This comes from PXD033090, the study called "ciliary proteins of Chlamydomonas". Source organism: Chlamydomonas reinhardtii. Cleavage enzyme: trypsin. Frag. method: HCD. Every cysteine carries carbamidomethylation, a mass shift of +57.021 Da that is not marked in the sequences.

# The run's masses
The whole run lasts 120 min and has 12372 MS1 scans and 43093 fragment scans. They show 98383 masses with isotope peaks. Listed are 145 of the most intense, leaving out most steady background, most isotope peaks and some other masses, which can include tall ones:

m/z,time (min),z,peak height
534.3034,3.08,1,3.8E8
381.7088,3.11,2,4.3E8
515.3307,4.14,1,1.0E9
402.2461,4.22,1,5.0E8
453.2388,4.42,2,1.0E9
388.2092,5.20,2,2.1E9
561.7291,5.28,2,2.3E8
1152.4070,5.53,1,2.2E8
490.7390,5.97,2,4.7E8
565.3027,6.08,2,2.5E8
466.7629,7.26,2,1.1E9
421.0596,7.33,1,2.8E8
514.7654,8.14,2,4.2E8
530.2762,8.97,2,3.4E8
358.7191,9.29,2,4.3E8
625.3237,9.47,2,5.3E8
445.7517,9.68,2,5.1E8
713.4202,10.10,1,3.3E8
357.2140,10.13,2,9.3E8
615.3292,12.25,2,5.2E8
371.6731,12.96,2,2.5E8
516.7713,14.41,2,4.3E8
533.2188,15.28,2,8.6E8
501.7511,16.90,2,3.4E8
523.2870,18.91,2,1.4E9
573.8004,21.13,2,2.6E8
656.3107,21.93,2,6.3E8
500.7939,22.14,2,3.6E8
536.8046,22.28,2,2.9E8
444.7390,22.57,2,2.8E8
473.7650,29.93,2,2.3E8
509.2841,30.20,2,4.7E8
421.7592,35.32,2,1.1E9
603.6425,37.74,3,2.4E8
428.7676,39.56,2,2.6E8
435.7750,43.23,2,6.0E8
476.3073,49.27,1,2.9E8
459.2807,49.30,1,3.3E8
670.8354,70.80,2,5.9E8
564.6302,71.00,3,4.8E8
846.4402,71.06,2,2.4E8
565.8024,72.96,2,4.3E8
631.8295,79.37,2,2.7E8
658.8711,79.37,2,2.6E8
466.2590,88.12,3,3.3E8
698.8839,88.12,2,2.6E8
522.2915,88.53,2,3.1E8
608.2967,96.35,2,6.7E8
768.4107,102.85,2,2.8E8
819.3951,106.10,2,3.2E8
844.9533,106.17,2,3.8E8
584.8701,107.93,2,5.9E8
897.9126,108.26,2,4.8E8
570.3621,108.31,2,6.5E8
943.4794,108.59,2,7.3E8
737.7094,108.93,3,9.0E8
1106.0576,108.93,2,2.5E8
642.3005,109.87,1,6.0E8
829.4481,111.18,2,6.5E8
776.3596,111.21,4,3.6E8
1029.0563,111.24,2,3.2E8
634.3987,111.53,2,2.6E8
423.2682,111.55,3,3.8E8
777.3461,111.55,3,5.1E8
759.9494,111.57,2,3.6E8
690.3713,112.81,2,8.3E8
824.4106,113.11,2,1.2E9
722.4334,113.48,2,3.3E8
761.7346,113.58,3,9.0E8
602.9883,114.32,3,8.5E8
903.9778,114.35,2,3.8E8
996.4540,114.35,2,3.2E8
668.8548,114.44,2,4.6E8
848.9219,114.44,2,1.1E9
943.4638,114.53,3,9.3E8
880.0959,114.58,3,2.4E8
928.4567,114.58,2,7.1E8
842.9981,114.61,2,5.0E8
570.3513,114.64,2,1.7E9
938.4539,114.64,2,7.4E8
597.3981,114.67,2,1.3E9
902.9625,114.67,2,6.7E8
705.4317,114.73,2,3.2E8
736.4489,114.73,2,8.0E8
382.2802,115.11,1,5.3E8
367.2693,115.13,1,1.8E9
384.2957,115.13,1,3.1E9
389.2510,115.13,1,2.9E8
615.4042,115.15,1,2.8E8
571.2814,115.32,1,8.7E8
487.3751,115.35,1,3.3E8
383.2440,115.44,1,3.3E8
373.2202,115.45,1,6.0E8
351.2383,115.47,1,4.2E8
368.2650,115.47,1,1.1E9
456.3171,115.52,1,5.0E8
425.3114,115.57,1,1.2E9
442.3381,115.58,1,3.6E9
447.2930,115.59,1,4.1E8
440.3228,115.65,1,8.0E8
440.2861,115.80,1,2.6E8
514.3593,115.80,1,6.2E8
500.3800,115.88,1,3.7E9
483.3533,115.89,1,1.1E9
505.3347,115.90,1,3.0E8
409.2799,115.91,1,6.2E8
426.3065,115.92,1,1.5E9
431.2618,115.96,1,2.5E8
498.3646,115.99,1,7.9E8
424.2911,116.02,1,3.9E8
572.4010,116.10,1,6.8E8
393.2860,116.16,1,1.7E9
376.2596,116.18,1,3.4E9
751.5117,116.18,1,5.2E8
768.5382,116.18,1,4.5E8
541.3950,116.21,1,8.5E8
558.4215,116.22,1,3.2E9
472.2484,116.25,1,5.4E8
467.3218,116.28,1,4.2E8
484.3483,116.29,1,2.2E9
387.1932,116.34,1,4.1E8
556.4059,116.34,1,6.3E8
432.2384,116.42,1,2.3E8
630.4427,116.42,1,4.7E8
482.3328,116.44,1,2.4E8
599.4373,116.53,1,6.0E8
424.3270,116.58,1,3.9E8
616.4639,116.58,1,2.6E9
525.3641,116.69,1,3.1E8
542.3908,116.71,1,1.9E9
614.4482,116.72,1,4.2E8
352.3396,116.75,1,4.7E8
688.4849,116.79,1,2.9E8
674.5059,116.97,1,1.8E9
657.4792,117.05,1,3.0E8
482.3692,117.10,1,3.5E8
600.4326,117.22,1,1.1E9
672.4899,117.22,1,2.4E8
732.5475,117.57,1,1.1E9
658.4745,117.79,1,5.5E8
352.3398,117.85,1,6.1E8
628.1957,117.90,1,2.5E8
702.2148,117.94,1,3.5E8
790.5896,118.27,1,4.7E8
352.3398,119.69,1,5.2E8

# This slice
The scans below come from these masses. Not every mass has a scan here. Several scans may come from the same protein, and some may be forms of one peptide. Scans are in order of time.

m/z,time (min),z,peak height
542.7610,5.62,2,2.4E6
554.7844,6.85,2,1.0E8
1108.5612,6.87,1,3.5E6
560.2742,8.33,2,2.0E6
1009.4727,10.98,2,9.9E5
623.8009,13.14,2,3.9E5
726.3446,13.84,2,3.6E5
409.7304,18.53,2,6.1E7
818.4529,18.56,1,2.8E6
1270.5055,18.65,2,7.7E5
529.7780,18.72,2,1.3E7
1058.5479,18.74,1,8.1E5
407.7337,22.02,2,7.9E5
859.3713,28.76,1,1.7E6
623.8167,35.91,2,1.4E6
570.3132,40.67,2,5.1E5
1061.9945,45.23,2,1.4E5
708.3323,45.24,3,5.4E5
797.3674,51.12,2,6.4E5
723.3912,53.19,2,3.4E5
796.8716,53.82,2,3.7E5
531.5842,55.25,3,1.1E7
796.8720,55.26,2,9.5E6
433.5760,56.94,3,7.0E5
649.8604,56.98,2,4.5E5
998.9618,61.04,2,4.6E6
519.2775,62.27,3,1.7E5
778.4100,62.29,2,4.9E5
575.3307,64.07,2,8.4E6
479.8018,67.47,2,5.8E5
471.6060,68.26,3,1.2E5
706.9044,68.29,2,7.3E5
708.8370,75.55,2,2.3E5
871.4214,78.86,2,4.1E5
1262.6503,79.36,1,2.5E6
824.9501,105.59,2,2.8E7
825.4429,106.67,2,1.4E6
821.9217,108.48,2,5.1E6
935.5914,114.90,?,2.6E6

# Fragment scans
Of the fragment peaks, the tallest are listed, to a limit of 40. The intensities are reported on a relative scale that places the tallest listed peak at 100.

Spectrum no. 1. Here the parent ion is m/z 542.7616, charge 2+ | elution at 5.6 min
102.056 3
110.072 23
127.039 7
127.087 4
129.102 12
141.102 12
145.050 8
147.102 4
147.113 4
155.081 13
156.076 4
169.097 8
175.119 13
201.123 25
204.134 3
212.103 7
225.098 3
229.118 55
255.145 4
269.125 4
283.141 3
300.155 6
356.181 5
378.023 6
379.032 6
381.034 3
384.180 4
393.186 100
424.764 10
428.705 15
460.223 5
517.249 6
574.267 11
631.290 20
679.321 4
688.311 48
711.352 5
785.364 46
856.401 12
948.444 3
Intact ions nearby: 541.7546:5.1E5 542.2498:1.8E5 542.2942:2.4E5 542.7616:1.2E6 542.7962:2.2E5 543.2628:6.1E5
Fragment matches:
y1	175.119
y6	460.223
y7	517.249
y8	574.267
y9	631.290
y10	688.311
y11	785.364
y11²⁺	393.186
y12	856.401
y12²⁺	428.705
b2	229.118
b3	300.155
a2	201.123
int. PG-CO	127.087
int. AP-CO	141.102
int. PG	155.081
int. AP	169.097
int. PGG	212.103
int. PGGG	269.125
int. APGG	283.141
E immonium	102.056
Peptide call: VEAPGGGGGGGGGR
Certainty: 99%

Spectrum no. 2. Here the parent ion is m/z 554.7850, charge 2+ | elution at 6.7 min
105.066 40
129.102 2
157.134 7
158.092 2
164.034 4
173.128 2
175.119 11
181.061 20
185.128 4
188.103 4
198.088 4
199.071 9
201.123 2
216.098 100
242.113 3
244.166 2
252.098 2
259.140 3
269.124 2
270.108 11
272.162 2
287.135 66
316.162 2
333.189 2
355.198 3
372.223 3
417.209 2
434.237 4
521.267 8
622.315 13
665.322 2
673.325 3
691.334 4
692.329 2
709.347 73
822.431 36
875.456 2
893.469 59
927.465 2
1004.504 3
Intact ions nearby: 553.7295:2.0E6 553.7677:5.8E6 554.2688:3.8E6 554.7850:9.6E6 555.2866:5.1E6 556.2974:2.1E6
Fragment matches:
y1	175.119
y3	333.189
y4	434.237
y5	521.267
y6	622.315
y7	709.347
y8	822.431
y9	893.469
b2	216.098
b3	287.135
y1-NH3	158.092
y3-NH3	316.162
y4-NH3	417.209
y7-H2O	691.334
y9-H2O	875.456
y10-NH3	1004.504
b2-H2O	198.088
b2-NH3	199.071
b3-H2O	269.124
b3-NH3	270.108
a2	188.103
a3	259.140
int. AI-CO	157.134
int. IS-CO	173.128
int. AI	185.128
int. IS	201.123
int. AIS	272.162
Peptide call: SQAISTSTGTR
Certainty: 99%

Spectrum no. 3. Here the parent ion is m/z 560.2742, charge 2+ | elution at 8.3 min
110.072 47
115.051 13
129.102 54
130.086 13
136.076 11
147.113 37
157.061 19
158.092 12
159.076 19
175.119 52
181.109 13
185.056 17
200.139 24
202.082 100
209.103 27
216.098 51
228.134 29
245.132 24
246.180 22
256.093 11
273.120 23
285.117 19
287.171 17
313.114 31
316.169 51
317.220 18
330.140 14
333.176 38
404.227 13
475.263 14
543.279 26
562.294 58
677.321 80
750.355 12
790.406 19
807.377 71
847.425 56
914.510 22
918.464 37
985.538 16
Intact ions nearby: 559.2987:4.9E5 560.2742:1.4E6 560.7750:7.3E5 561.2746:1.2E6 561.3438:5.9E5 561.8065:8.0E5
Fragment matches:
y1	175.119
y4	404.227
y5	475.263
y6	562.294
y7	677.321
y8	790.406
y9	847.425
y10	918.464
b2	202.082
b3	273.120
b4	330.140
y1-NH3	158.092
b2-NH3	185.056
b3-NH3	256.093
b4-NH3	313.114
int. SA	159.076
Peptide call: SNAGLDSASAAR
Certainty: 99%

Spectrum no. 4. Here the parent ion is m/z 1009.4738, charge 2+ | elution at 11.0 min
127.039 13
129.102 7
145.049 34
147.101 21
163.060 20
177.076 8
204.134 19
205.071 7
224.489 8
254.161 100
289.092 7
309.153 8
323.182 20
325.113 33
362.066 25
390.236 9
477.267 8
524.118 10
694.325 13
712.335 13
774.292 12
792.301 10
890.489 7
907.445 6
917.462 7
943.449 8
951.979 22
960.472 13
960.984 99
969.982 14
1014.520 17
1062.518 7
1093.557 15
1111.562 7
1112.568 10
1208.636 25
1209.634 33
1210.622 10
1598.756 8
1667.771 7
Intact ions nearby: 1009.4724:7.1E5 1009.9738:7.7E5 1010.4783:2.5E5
Fragment matches: no ion series assigned
Peptide call: no reliable match

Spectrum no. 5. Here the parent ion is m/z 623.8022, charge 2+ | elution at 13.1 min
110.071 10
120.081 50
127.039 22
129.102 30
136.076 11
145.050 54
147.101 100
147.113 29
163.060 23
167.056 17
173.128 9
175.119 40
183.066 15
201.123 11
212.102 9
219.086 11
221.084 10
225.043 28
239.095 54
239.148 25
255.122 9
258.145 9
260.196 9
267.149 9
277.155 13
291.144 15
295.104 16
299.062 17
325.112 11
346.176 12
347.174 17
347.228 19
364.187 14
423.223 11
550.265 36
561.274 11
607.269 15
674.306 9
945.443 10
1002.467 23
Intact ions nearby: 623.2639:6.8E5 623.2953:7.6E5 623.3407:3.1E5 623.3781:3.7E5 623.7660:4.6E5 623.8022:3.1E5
Fragment matches:
y1	175.119
y6	561.274
y12	945.443
y13	1002.467
y14²⁺	550.265
int. PGG	212.102
F immonium	120.081
Peptide call: FPGGGGGGVGGSGQR
Certainty: 90%

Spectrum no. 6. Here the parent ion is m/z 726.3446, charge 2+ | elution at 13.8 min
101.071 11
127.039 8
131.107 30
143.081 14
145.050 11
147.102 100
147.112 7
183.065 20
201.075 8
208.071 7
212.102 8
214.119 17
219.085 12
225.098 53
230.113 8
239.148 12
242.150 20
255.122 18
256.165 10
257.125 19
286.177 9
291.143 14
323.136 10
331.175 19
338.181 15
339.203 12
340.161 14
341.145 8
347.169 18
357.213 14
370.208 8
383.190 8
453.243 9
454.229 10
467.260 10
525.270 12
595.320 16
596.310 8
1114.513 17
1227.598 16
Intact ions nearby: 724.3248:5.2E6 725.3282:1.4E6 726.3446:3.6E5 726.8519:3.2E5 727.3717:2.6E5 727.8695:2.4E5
Fragment matches:
y12	1114.513
y13	1227.598
b2	225.098
b3	338.181
Peptide call: SHLGTGSSSFSATGR
Certainty: 60%

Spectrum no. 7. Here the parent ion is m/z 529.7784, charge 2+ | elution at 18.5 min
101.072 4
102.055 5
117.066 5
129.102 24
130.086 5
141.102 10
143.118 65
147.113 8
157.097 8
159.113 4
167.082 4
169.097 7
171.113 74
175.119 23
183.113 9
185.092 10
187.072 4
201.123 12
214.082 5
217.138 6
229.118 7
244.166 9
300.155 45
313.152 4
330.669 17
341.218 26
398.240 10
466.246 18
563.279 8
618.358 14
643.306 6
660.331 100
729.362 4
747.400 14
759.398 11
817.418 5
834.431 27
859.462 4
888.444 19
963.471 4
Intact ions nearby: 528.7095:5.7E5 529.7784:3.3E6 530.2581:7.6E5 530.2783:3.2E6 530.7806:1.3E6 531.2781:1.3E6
Fragment matches:
y1	175.119
y5	563.279
y6	660.331
y6²⁺	330.669
y7	759.398
y8	888.444
b2	171.113
b3	300.155
y6-NH3	643.306
a2	143.118
int. VE-CO	201.123
int. VE	229.118
E immonium	102.055
Peptide call: AVEVPGTTER
Certainty: 99%
Probably co-isolated: GAPSESGLSVR, charge 2, m/z 530.28; its peaks: b4 313.152, y6 618.358, y7 747.400, y8 834.431

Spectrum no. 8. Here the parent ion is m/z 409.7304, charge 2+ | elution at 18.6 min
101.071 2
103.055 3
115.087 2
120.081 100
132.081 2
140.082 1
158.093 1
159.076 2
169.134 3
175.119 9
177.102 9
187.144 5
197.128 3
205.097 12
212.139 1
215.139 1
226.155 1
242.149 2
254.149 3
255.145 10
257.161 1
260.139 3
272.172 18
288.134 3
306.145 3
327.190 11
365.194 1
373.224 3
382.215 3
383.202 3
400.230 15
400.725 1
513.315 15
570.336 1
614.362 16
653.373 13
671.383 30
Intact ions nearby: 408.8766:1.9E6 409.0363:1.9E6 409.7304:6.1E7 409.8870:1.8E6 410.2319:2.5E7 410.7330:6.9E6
Fragment matches:
y1	175.119
y2	272.172
y3	400.230
y4	513.315
y4²⁺	257.161
y5	614.362
y6	671.383
b2	205.097
b3	306.145
y1-NH3	158.093
y2-NH3	255.145
y3-NH3	383.202
y6-H2O	653.373
y6-H2O²⁺	327.190
b3-H2O	288.134
a2	177.102
p-H2O²⁺	400.725
int. GT	159.076
int. TL-CO	187.144
int. TL-H2O	197.128
int. TL	215.139
int. LQ	242.149
Q immonium	101.071
F immonium	120.081
Peptide call: FGTLQPR
Certainty: 99%

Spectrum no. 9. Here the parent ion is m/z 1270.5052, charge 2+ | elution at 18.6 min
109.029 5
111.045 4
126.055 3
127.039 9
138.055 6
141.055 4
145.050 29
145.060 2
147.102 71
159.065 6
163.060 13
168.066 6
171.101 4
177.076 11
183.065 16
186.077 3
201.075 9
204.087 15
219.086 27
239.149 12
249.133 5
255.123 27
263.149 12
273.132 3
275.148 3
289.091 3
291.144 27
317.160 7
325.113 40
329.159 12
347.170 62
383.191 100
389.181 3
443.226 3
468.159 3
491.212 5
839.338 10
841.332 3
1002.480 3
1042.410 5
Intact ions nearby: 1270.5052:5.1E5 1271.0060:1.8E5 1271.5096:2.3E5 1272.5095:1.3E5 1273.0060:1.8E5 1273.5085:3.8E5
Fragment matches: no ion series assigned
Peptide call: not identified

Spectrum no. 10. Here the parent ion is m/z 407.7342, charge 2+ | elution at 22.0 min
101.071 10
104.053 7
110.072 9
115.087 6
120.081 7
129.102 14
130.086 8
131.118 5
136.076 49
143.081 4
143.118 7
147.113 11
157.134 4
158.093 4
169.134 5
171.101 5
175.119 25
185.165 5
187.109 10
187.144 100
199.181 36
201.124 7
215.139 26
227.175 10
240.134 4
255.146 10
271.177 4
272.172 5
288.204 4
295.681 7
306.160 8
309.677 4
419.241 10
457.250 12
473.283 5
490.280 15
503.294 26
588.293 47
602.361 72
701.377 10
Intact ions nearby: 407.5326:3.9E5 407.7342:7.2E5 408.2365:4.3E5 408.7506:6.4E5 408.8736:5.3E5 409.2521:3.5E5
Fragment matches:
y1	175.119
y2	272.172
y4	457.250
y5	588.293
y6	701.377
b2	227.175
y1-NH3	158.093
y2-NH3	255.146
a2	199.181
M immonium	104.053
Peptide call: LLMANPR
Certainty: 99%

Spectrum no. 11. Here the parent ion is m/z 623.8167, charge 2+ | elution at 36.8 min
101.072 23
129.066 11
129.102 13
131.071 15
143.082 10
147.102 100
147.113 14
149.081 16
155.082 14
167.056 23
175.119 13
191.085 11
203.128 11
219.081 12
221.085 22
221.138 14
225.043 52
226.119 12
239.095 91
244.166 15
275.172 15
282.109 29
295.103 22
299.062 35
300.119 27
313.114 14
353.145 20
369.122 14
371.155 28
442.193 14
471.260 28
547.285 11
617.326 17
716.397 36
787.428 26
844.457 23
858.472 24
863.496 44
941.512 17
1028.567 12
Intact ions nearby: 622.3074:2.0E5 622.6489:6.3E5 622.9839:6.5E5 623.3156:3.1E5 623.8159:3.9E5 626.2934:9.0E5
Fragment matches:
y1	175.119
y7	716.397
y8	787.428
y9	844.457
y10	941.512
y10²⁺	471.260
y11	1028.567
b2	219.081
a2	191.085
Q immonium	101.072
Peptide call: SMSPGAGGVSLQR
Certainty: 99%

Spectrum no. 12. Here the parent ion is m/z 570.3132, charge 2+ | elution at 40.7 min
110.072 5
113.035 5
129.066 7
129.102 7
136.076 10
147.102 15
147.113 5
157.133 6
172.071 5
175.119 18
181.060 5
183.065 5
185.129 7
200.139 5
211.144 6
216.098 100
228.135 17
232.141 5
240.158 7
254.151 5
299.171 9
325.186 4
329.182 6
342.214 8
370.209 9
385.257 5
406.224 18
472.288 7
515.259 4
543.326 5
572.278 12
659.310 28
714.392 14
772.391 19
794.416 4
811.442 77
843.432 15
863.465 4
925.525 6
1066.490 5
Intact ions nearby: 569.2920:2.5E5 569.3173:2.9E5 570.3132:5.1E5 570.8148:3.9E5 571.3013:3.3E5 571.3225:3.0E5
Fragment matches:
y1	175.119
y3	385.257
y4	472.288
y5	543.326
y7	714.392
y8	811.442
y8²⁺	406.224
b2	216.098
b3	329.182
y8-NH3	794.416
int. GN	172.071
int. NL-CO	200.139
int. LP	211.144
int. NL	228.135
int. NLP	325.186
Peptide call: TNLPGNASPLR
Certainty: 99%

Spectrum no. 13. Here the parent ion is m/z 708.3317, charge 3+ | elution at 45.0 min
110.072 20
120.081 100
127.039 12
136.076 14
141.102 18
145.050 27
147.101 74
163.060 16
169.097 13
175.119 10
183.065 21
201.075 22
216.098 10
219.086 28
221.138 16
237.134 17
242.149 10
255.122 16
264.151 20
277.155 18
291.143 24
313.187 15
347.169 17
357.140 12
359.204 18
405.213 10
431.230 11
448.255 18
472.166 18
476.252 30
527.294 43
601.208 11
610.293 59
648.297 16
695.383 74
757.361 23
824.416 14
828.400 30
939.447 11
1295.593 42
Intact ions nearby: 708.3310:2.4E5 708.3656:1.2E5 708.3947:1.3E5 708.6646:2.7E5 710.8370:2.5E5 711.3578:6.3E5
Fragment matches:
y1	175.119
y3	359.204
y5	527.294
y5²⁺	264.151
y7	695.383
y9	939.447
y13	1295.593
y13²⁺	648.297
b2	237.134
b6	610.293
b7	757.361
b8	828.400
int. AP-CO	141.102
int. AP	169.097
int. TN	216.098
int. PSGD	357.140
int. PSGDD	472.166
int. PSGDDE	601.208
H immonium	110.072
F immonium	120.081
Peptide call: HVASTNFAPSGDDEPAPAPSR
Certainty: 99%

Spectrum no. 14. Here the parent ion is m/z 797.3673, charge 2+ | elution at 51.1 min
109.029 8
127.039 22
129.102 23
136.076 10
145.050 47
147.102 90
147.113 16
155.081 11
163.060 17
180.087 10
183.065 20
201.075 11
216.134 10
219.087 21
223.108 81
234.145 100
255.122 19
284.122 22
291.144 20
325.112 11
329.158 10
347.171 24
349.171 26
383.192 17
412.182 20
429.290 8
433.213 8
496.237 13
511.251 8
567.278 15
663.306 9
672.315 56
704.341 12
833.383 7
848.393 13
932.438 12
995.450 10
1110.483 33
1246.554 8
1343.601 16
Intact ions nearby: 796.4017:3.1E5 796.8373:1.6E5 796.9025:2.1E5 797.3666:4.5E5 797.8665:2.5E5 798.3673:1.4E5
Fragment matches:
y1	147.113
y2	234.145
y3	349.171
y4	496.237
y5	567.278
y6	704.341
y7	833.383
y8	932.438
y11	1246.554
y12	1343.601
y12²⁺	672.315
y1-H2O	129.102
y2-H2O	216.134
y12-H2O²⁺	663.306
a2	223.108
int. PG	155.081
int. PGE	284.122
int. PGEQ	412.182
int. PGEQV	511.251
Y immonium	136.076
Peptide call: SYPGEQVEHAFN[+0.9840]SK
Certainty: 99%

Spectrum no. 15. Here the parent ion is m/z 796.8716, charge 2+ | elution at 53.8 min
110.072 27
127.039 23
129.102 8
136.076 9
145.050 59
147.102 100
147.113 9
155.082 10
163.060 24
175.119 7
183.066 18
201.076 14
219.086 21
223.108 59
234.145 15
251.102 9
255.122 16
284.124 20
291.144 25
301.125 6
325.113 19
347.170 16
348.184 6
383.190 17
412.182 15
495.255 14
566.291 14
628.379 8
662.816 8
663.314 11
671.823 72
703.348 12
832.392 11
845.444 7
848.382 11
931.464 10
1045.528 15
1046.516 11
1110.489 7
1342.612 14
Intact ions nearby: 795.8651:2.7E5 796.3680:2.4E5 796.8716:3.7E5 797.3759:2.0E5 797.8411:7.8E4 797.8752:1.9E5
Relative to scan 14, this peptide measures about 0.99 Da lighter. Shared peaks include that scan's y1 and y2. Shifted by that mass: scan 14's y3 to 348.184, y4 to 495.255, y5 to 566.291, y6 to 703.348, y7 to 832.392.
Fragment matches:
y1	147.113
y2	234.145
y3	348.184
y4	495.255
y5	566.291
y6	703.348
y7	832.392
y8	931.464
y12²⁺	671.823
b2	251.102
y1-H2O	129.102
y12-H2O²⁺	662.816
y12-NH3²⁺	663.314
a2	223.108
int. PGE	284.124
int. PGEQ	412.182
H immonium	110.072
Y immonium	136.076
Peptide call: SYPGEQVEHAFNSK
Certainty: 99%

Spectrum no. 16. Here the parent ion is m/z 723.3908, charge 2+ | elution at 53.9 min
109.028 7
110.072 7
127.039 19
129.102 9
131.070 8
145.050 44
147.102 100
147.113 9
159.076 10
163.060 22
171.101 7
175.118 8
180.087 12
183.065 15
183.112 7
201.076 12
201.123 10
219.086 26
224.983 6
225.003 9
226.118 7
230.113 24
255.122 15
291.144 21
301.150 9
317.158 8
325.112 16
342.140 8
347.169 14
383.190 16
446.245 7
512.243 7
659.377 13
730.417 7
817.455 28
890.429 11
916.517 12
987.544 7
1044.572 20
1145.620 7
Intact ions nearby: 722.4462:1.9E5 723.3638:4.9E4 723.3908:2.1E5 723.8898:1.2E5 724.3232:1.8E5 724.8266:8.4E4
Fragment matches:
y1	175.118
y7	659.377
y8	730.417
y9	817.455
y10	916.517
y11	987.544
y12	1044.572
y13	1145.620
b2	159.076
b3	230.113
b4	301.150
b7-H2O	512.243
Peptide call: SAAATGAVSAGAATLAR
Certainty: 99%

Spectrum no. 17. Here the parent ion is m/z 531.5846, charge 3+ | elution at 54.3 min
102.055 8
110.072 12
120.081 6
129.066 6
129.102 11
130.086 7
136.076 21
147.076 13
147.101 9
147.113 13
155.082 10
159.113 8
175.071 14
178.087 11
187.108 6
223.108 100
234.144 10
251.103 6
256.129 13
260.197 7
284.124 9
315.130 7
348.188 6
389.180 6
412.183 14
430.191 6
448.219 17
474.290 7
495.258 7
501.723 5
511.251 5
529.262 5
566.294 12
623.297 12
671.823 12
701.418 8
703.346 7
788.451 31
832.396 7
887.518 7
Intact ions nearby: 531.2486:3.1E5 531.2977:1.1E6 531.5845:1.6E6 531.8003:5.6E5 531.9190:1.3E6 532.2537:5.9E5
The same neutral mass as scan 15, in a different charge state and at about the same time. The peaks in common include that scan's y1, y2, y3, y4, y5, y6, y7 and y12²⁺.
Fragment matches:
y1	147.113
y2	234.144
y3	348.188
y4	495.258
y5	566.294
y6	703.346
y7	832.396
y11²⁺	623.297
y12²⁺	671.823
y12³⁺	448.219
b2	251.103
y1-H2O	129.102
y1-NH3	130.086
a2	223.108
int. PG	155.082
int. PGE	284.124
int. GEQ	315.130
int. PGEQ	412.183
int. PGEQV	511.251
E immonium	102.055
H immonium	110.072
F immonium	120.081
Y immonium	136.076
Peptide call: SYPGEQVEHAFNSK
Certainty: 99%
Probably co-isolated: SSVSNIDVLK, charge 2, m/z 531.30; its peaks: b2 175.071, y2 260.197, y4 474.290, y6 701.418, y7 788.451, y8 887.518

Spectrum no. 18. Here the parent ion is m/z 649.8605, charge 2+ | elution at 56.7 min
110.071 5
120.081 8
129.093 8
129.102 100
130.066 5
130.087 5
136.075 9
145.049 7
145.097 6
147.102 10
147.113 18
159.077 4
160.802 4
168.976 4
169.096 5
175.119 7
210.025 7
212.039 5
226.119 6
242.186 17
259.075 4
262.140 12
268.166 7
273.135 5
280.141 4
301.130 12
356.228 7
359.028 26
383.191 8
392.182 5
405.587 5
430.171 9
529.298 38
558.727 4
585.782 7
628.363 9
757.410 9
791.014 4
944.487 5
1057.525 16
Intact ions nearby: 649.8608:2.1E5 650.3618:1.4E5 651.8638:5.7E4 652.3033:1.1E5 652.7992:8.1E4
Fragment matches:
y1	147.113
y2	262.140
y5	529.298
y6	628.363
y7	757.410
y9	1057.525
b2	242.186
b3	356.228
y1-H2O	129.102
y1-NH3	130.087
int. VPA	268.166
int. PAVD	383.191
int. NWE	430.171
Peptide call: LKNWEVPAVDK
Certainty: 99%

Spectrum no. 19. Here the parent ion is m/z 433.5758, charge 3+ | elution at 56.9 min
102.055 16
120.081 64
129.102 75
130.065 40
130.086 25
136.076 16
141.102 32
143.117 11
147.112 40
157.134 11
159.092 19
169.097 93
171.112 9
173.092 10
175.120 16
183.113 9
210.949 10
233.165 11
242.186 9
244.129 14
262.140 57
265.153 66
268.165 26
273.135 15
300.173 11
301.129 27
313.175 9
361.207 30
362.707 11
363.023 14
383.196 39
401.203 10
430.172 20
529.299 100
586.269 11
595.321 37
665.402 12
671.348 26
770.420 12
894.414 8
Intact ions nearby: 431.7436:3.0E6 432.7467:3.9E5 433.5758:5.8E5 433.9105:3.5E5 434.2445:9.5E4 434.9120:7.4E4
The same neutral mass as scan 18, in a different charge state and at about the same time. Shared peaks include that scan's b2, y1, y2 and y5.
Fragment matches:
y1	147.112
y2	262.140
y3	361.207
y5	529.299
y5²⁺	265.153
b2	242.186
b5	671.348
b6	770.420
y1-H2O	129.102
y1-NH3	130.086
y2-H2O	244.129
int. VPA	268.165
int. PAVD	383.196
int. NWE	430.172
E immonium	102.055
W immonium	159.092
Peptide call: LKNWEVPAVDK
Certainty: 99%

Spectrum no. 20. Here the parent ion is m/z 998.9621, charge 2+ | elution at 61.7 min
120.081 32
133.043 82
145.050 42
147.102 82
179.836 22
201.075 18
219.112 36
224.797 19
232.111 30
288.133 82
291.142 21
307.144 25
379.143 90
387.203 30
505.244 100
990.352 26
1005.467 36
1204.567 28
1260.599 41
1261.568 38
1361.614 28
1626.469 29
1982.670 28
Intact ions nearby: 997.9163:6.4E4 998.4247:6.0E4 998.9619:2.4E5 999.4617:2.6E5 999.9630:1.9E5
Fragment matches: no ion series assigned
Peptide call: unidentified

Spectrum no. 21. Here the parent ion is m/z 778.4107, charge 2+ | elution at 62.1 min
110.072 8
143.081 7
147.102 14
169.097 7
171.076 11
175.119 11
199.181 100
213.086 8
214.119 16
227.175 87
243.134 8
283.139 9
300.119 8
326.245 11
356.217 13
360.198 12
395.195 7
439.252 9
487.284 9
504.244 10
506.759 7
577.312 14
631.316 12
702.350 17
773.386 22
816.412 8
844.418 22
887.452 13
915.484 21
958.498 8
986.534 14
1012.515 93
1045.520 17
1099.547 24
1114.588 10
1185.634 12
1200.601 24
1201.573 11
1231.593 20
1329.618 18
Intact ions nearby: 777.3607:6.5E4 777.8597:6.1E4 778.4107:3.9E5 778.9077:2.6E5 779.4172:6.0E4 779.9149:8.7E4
Fragment matches:
y1	175.119
y3	360.198
y6	631.316
y7	702.350
y8	773.386
y9	844.418
y11	1012.515
y11²⁺	506.759
y12	1099.547
y13	1200.601
y14	1329.618
b2	227.175
b3	356.217
b4-H2O	439.252
a2	199.181
int. AA	143.081
int. PA	169.097
int. AAA	214.119
int. IE	243.134
Peptide call: LIETSPAAAAAAEANR
Certainty: 99%

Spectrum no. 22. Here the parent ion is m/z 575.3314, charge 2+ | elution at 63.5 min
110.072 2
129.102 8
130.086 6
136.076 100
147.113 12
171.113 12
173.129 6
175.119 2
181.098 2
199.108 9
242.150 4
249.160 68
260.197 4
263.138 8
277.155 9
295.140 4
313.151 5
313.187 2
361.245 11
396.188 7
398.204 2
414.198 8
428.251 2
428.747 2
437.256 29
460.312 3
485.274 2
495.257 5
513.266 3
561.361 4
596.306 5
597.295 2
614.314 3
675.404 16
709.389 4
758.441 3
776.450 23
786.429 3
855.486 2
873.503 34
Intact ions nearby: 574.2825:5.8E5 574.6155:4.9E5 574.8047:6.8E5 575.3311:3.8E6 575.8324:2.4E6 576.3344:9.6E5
Fragment matches:
y1	147.113
y2	260.197
y3	361.245
y4	460.312
y5	561.361
y6	675.404
y7	776.450
y8	873.503
y8²⁺	437.256
b2	277.155
y1-H2O	129.102
y1-NH3	130.086
y7-H2O	758.441
y8-H2O	855.486
y8-H2O²⁺	428.251
y8-NH3²⁺	428.747
a2	249.160
int. PT-CO	171.113
int. PT-H2O	181.098
int. PT	199.108
int. PTN-H2O	295.140
int. PTN	313.151
int. PTNT	414.198
int. PTNTV	513.266
int. PTNTVT	614.314
Y immonium	136.076
Peptide call: YLPTNTVTLK
Certainty: 99%

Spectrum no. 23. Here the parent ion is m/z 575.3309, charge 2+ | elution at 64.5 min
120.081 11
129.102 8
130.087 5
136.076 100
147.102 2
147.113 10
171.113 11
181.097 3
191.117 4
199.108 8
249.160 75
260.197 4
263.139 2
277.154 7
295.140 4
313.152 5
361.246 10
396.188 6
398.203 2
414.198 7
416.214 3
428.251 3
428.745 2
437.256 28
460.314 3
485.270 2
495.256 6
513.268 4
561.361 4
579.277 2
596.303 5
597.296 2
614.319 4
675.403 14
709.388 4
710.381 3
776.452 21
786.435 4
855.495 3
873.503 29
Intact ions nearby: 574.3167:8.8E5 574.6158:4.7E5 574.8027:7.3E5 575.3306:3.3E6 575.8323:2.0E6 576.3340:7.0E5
Same precursor as scan 22. Shared peaks include that scan's y2, y3, y4, y5, y6, y7, y8 and y8²⁺.
Fragment matches:
y1	147.113
y2	260.197
y3	361.246
y4	460.314
y5	561.361
y6	675.403
y7	776.452
y8	873.503
y8²⁺	437.256
b2	277.154
y1-H2O	129.102
y1-NH3	130.087
y8-H2O	855.495
y8-H2O²⁺	428.251
y8-NH3²⁺	428.745
a2	249.160
int. PT-CO	171.113
int. PT-H2O	181.097
int. PT	199.108
int. PTN-H2O	295.140
int. PTN	313.152
int. PTNT	414.198
int. TNTV	416.214
int. PTNTV	513.268
int. PTNTVT	614.319
Y immonium	136.076
Peptide call: YLPTNTVTLK
Certainty: 99%

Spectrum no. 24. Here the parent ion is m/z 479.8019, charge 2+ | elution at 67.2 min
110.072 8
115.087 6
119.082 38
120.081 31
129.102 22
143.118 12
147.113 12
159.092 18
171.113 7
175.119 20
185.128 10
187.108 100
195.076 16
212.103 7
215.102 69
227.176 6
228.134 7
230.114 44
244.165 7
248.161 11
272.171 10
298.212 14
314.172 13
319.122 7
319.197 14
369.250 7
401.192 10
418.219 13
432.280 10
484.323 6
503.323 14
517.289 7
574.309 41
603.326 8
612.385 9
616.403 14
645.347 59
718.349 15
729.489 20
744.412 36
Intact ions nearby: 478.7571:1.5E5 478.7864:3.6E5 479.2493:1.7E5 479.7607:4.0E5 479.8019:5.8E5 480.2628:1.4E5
Fragment matches:
y1	147.113
y2	248.161
y3	319.197
y4	432.280
y5	503.323
y6	616.403
y7	729.489
b2	230.114
y1-H2O	129.102
b2-H2O	212.103
Peptide call: TQLLALATK
Certainty: 99%
Probably co-isolated: DVVAGVWGR, charge 2, m/z 479.76; its peaks: y1 175.119, b2 215.102, b3 314.172, y3 418.219, y4 517.289, y5 574.309, y6 645.347, y7 744.412

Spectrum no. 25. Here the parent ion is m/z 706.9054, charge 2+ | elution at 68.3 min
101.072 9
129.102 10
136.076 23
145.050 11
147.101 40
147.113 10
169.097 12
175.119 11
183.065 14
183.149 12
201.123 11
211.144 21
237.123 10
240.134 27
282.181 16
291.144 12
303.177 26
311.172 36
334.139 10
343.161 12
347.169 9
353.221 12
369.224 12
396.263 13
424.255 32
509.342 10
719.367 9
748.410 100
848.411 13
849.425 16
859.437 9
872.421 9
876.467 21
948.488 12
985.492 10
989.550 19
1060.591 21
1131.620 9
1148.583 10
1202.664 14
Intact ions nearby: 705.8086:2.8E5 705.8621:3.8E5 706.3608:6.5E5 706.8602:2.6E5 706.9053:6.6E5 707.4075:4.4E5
Fragment matches:
y1	175.119
y3	369.224
y7	748.410
y8	876.467
y9	989.550
y10	1060.591
y11	1131.620
y12	1202.664
b2	211.144
b3	282.181
b4	353.221
b5	424.255
y8-NH3	859.437
a2	183.149
a5	396.263
int. PA	169.097
int. PAA	240.134
int. PAAA	311.172
Q immonium	101.072
Peptide call: LPAAALQPGPQPPR
Certainty: 99%

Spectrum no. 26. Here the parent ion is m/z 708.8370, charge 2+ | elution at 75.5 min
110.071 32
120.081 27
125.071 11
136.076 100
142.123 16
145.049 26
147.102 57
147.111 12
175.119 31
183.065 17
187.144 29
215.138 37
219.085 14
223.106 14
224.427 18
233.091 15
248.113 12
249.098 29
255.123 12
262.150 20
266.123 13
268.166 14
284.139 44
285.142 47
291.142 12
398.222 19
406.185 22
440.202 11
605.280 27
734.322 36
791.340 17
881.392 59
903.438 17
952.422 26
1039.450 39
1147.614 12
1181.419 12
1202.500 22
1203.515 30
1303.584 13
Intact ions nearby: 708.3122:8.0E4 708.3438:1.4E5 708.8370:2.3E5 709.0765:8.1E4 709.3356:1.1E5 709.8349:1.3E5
Fragment matches:
y1	175.119
y3	406.185
y5	605.280
y6	734.322
y7	881.392
y8	952.422
y9	1039.450
y11	1303.584
b2	215.138
a2	187.144
F immonium	120.081
Y immonium	136.076
Peptide call: LTYSAFEQAACR
Certainty: 99%

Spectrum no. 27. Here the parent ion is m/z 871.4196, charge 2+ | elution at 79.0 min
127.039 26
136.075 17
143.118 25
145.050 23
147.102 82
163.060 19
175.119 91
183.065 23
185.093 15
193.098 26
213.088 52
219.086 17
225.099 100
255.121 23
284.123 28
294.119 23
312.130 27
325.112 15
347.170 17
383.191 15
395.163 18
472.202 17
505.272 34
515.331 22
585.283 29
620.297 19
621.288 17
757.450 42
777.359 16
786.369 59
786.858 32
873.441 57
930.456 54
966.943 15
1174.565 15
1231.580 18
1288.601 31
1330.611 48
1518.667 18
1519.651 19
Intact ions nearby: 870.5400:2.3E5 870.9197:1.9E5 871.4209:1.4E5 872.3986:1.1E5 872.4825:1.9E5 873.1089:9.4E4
Fragment matches:
y1	175.119
y5	505.272
y6	620.297
y9	873.441
y10	930.456
b4	383.191
a2	143.118
int. PDA	284.123
Peptide call: AVPDAGGGWGPGVDAATSR as its M+1 isotope
Certainty: 90%

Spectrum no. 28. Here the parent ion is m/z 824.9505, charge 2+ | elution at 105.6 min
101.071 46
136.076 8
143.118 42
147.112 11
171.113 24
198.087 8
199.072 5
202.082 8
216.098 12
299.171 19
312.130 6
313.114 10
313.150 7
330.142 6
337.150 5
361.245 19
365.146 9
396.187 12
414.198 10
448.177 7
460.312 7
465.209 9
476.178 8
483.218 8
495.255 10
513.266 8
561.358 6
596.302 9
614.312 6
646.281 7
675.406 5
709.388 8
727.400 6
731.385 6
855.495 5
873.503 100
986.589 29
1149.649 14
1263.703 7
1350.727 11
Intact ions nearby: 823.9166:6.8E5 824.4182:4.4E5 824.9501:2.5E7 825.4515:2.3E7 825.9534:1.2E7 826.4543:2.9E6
Compared with scan 22, this peptide measures about 499.24 Da heavier. The peaks in common include scan 22's y1, y3, y4, y5, y6 and y8.
Fragment matches:
y1	147.112
y3	361.245
y4	460.312
y5	561.358
y6	675.406
y8	873.503
y9	986.589
y10	1149.649
y11	1263.703
y12	1350.727
b2	171.113
b3	299.171
y8-H2O	855.495
y13-NH3²⁺	731.385
b5-NH3	483.218
b6-NH3	646.281
a2	143.118
int. QS-H2O	198.087
int. SN	202.082
int. QS	216.098
int. QSN-H2O	312.130
int. PTN	313.150
int. QSN	330.142
int. SNY	365.146
int. PTNT	414.198
int. PTNTV	513.266
int. PTNTVT	614.312
Q immonium	101.071
Y immonium	136.076
Peptide call: GIQSNYLPTNTVTLK
Certainty: 99%

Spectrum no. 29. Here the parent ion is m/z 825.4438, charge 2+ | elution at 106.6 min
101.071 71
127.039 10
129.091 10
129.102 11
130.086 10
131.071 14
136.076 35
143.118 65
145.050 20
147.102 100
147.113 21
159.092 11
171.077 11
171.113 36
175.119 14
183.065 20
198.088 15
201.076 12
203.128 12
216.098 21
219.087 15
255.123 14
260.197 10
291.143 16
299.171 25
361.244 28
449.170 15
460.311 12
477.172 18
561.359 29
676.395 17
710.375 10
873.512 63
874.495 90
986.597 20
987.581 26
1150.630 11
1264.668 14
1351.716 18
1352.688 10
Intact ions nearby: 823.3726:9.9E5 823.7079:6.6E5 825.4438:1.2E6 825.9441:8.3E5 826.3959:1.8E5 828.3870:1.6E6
Against scan 28, this peptide measures about 0.99 Da heavier. Recurring here: that scan's b2, b3, y1, y3, y4 and y5. Moved by the same mass: scan 28's y6 to 676.395, y8 to 874.495, y9 to 987.581, y10 to 1150.630, y11 to 1264.668.
Fragment matches:
y1	147.113
y2	260.197
y3	361.244
y4	460.311
y5	561.359
y6	676.395
y8	874.495
y9	987.581
y10	1150.630
y11	1264.668
y12	1351.716
b2	171.113
b3	299.171
y1-H2O	129.102
y1-NH3	130.086
a2	143.118
int. QS-H2O	198.088
int. QS	216.098
Q immonium	101.071
Y immonium	136.076
Peptide call: GIQSNYLPTN[+0.9840]TVTLK
Certainty: 95%

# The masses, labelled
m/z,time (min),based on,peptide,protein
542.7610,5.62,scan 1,VEAPGGGGGGGGGR,Flagellar associated protein (A0A2K3DV63)
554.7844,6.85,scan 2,SQAISTSTGTR,CFAP126
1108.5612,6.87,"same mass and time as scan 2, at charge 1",SQAISTSTGTR,CFAP126
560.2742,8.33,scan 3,SNAGLDSASAAR,Flagellar associated protein (A0A2K3DV63)
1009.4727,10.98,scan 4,unknown,-
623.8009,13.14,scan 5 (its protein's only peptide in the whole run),FPGGGGGGVGGSGQR,VFL3 (rests on one peptide)
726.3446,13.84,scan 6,SHLGTGSSSFSATGR (uncertain),"EF-hand domain-containing protein (A0A2K3CV82), if the peptide is right"
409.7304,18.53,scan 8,FGTLQPR,CFAP126
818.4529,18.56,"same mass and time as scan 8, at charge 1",FGTLQPR,CFAP126
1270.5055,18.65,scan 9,unknown,-
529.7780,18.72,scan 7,AVEVPGTTER,CFAP126
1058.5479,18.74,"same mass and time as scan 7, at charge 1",AVEVPGTTER,CFAP126
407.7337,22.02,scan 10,LLMANPR,Flagellar associated protein (A0A2K3DV63)
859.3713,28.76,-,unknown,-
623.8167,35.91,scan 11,SMSPGAGGVSLQR,Flagellar associated protein (A0A2K3DV63)
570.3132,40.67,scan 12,TNLPGNASPLR,EF-hand domain-containing protein (A0A2K3CV82)
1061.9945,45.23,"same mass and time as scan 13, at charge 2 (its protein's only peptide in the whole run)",HVASTNFAPSGDDEPAPAPSR,IFT43 (rests on one peptide)
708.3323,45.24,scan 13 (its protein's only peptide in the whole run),HVASTNFAPSGDDEPAPAPSR,IFT43 (rests on one peptide)
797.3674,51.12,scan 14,SYPGEQVEHAFN[+0.9840]SK,CFAP126
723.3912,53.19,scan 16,SAAATGAVSAGAATLAR,Flagellar associated protein (A0A2K3DV63)
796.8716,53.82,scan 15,SYPGEQVEHAFNSK,CFAP126
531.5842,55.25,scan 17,SYPGEQVEHAFNSK,CFAP126
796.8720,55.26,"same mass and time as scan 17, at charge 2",SYPGEQVEHAFNSK,CFAP126
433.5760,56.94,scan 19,LKNWEVPAVDK,CFAP126
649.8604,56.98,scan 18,LKNWEVPAVDK,CFAP126
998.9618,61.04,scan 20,unknown,-
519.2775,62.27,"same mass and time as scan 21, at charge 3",LIETSPAAAAAAEANR,EF-hand domain-containing protein (A0A2K3CV82)
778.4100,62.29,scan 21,LIETSPAAAAAAEANR,EF-hand domain-containing protein (A0A2K3CV82)
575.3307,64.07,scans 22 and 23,YLPTNTVTLK,CFAP126
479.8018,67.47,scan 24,TQLLALATK,Flagellar associated protein (A0A2K3DV63)
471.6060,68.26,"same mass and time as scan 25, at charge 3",LPAAALQPGPQPPR,EF-hand domain-containing protein (A0A2K3CV82)
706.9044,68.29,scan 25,LPAAALQPGPQPPR,EF-hand domain-containing protein (A0A2K3CV82)
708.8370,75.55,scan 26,LTYSAFEQAACR,EF-hand domain-containing protein (A0A2K3CV82)
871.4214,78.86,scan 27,AVPDAGGGWGPGVDAATSR as its M+1 isotope,Flagellar associated protein (A0A2K3DV63)
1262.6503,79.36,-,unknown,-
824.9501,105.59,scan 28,GIQSNYLPTNTVTLK,CFAP126
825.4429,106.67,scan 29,GIQSNYLPTN[+0.9840]TVTLK,CFAP126
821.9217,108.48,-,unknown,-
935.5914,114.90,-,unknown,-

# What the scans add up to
- Scans 1, 3, 10, 11, 16, 24 and 27: 7 peptides of Flagellar associated protein (CHLRE_03g144887v5, A0A2K3DV63). These scans cover residues 716-729, 1062-1078, 1371-1383, 1551-1562, 1748-1754, 2019-2027 and 2564-2582 of its 2974 residues.
- Scans 2, 7, 8, 14, 15, 17, 18, 19, 22, 23, 28 and 29: 7 peptides of Protein Flattop homolog (CFAP126, A8IVJ1). These scans cover residues 4-17, 19-47 and 108-132 of its 137 residues.
- Scans 12, 21, 25 and 26: 4 peptides of EF-hand domain-containing protein (CHLRE_16g678350v5, A0A2K3CV82). These scans cover residues 101-114, 270-280, 291-306 and 332-343 of its 507 residues. Scan 6 may belong here too.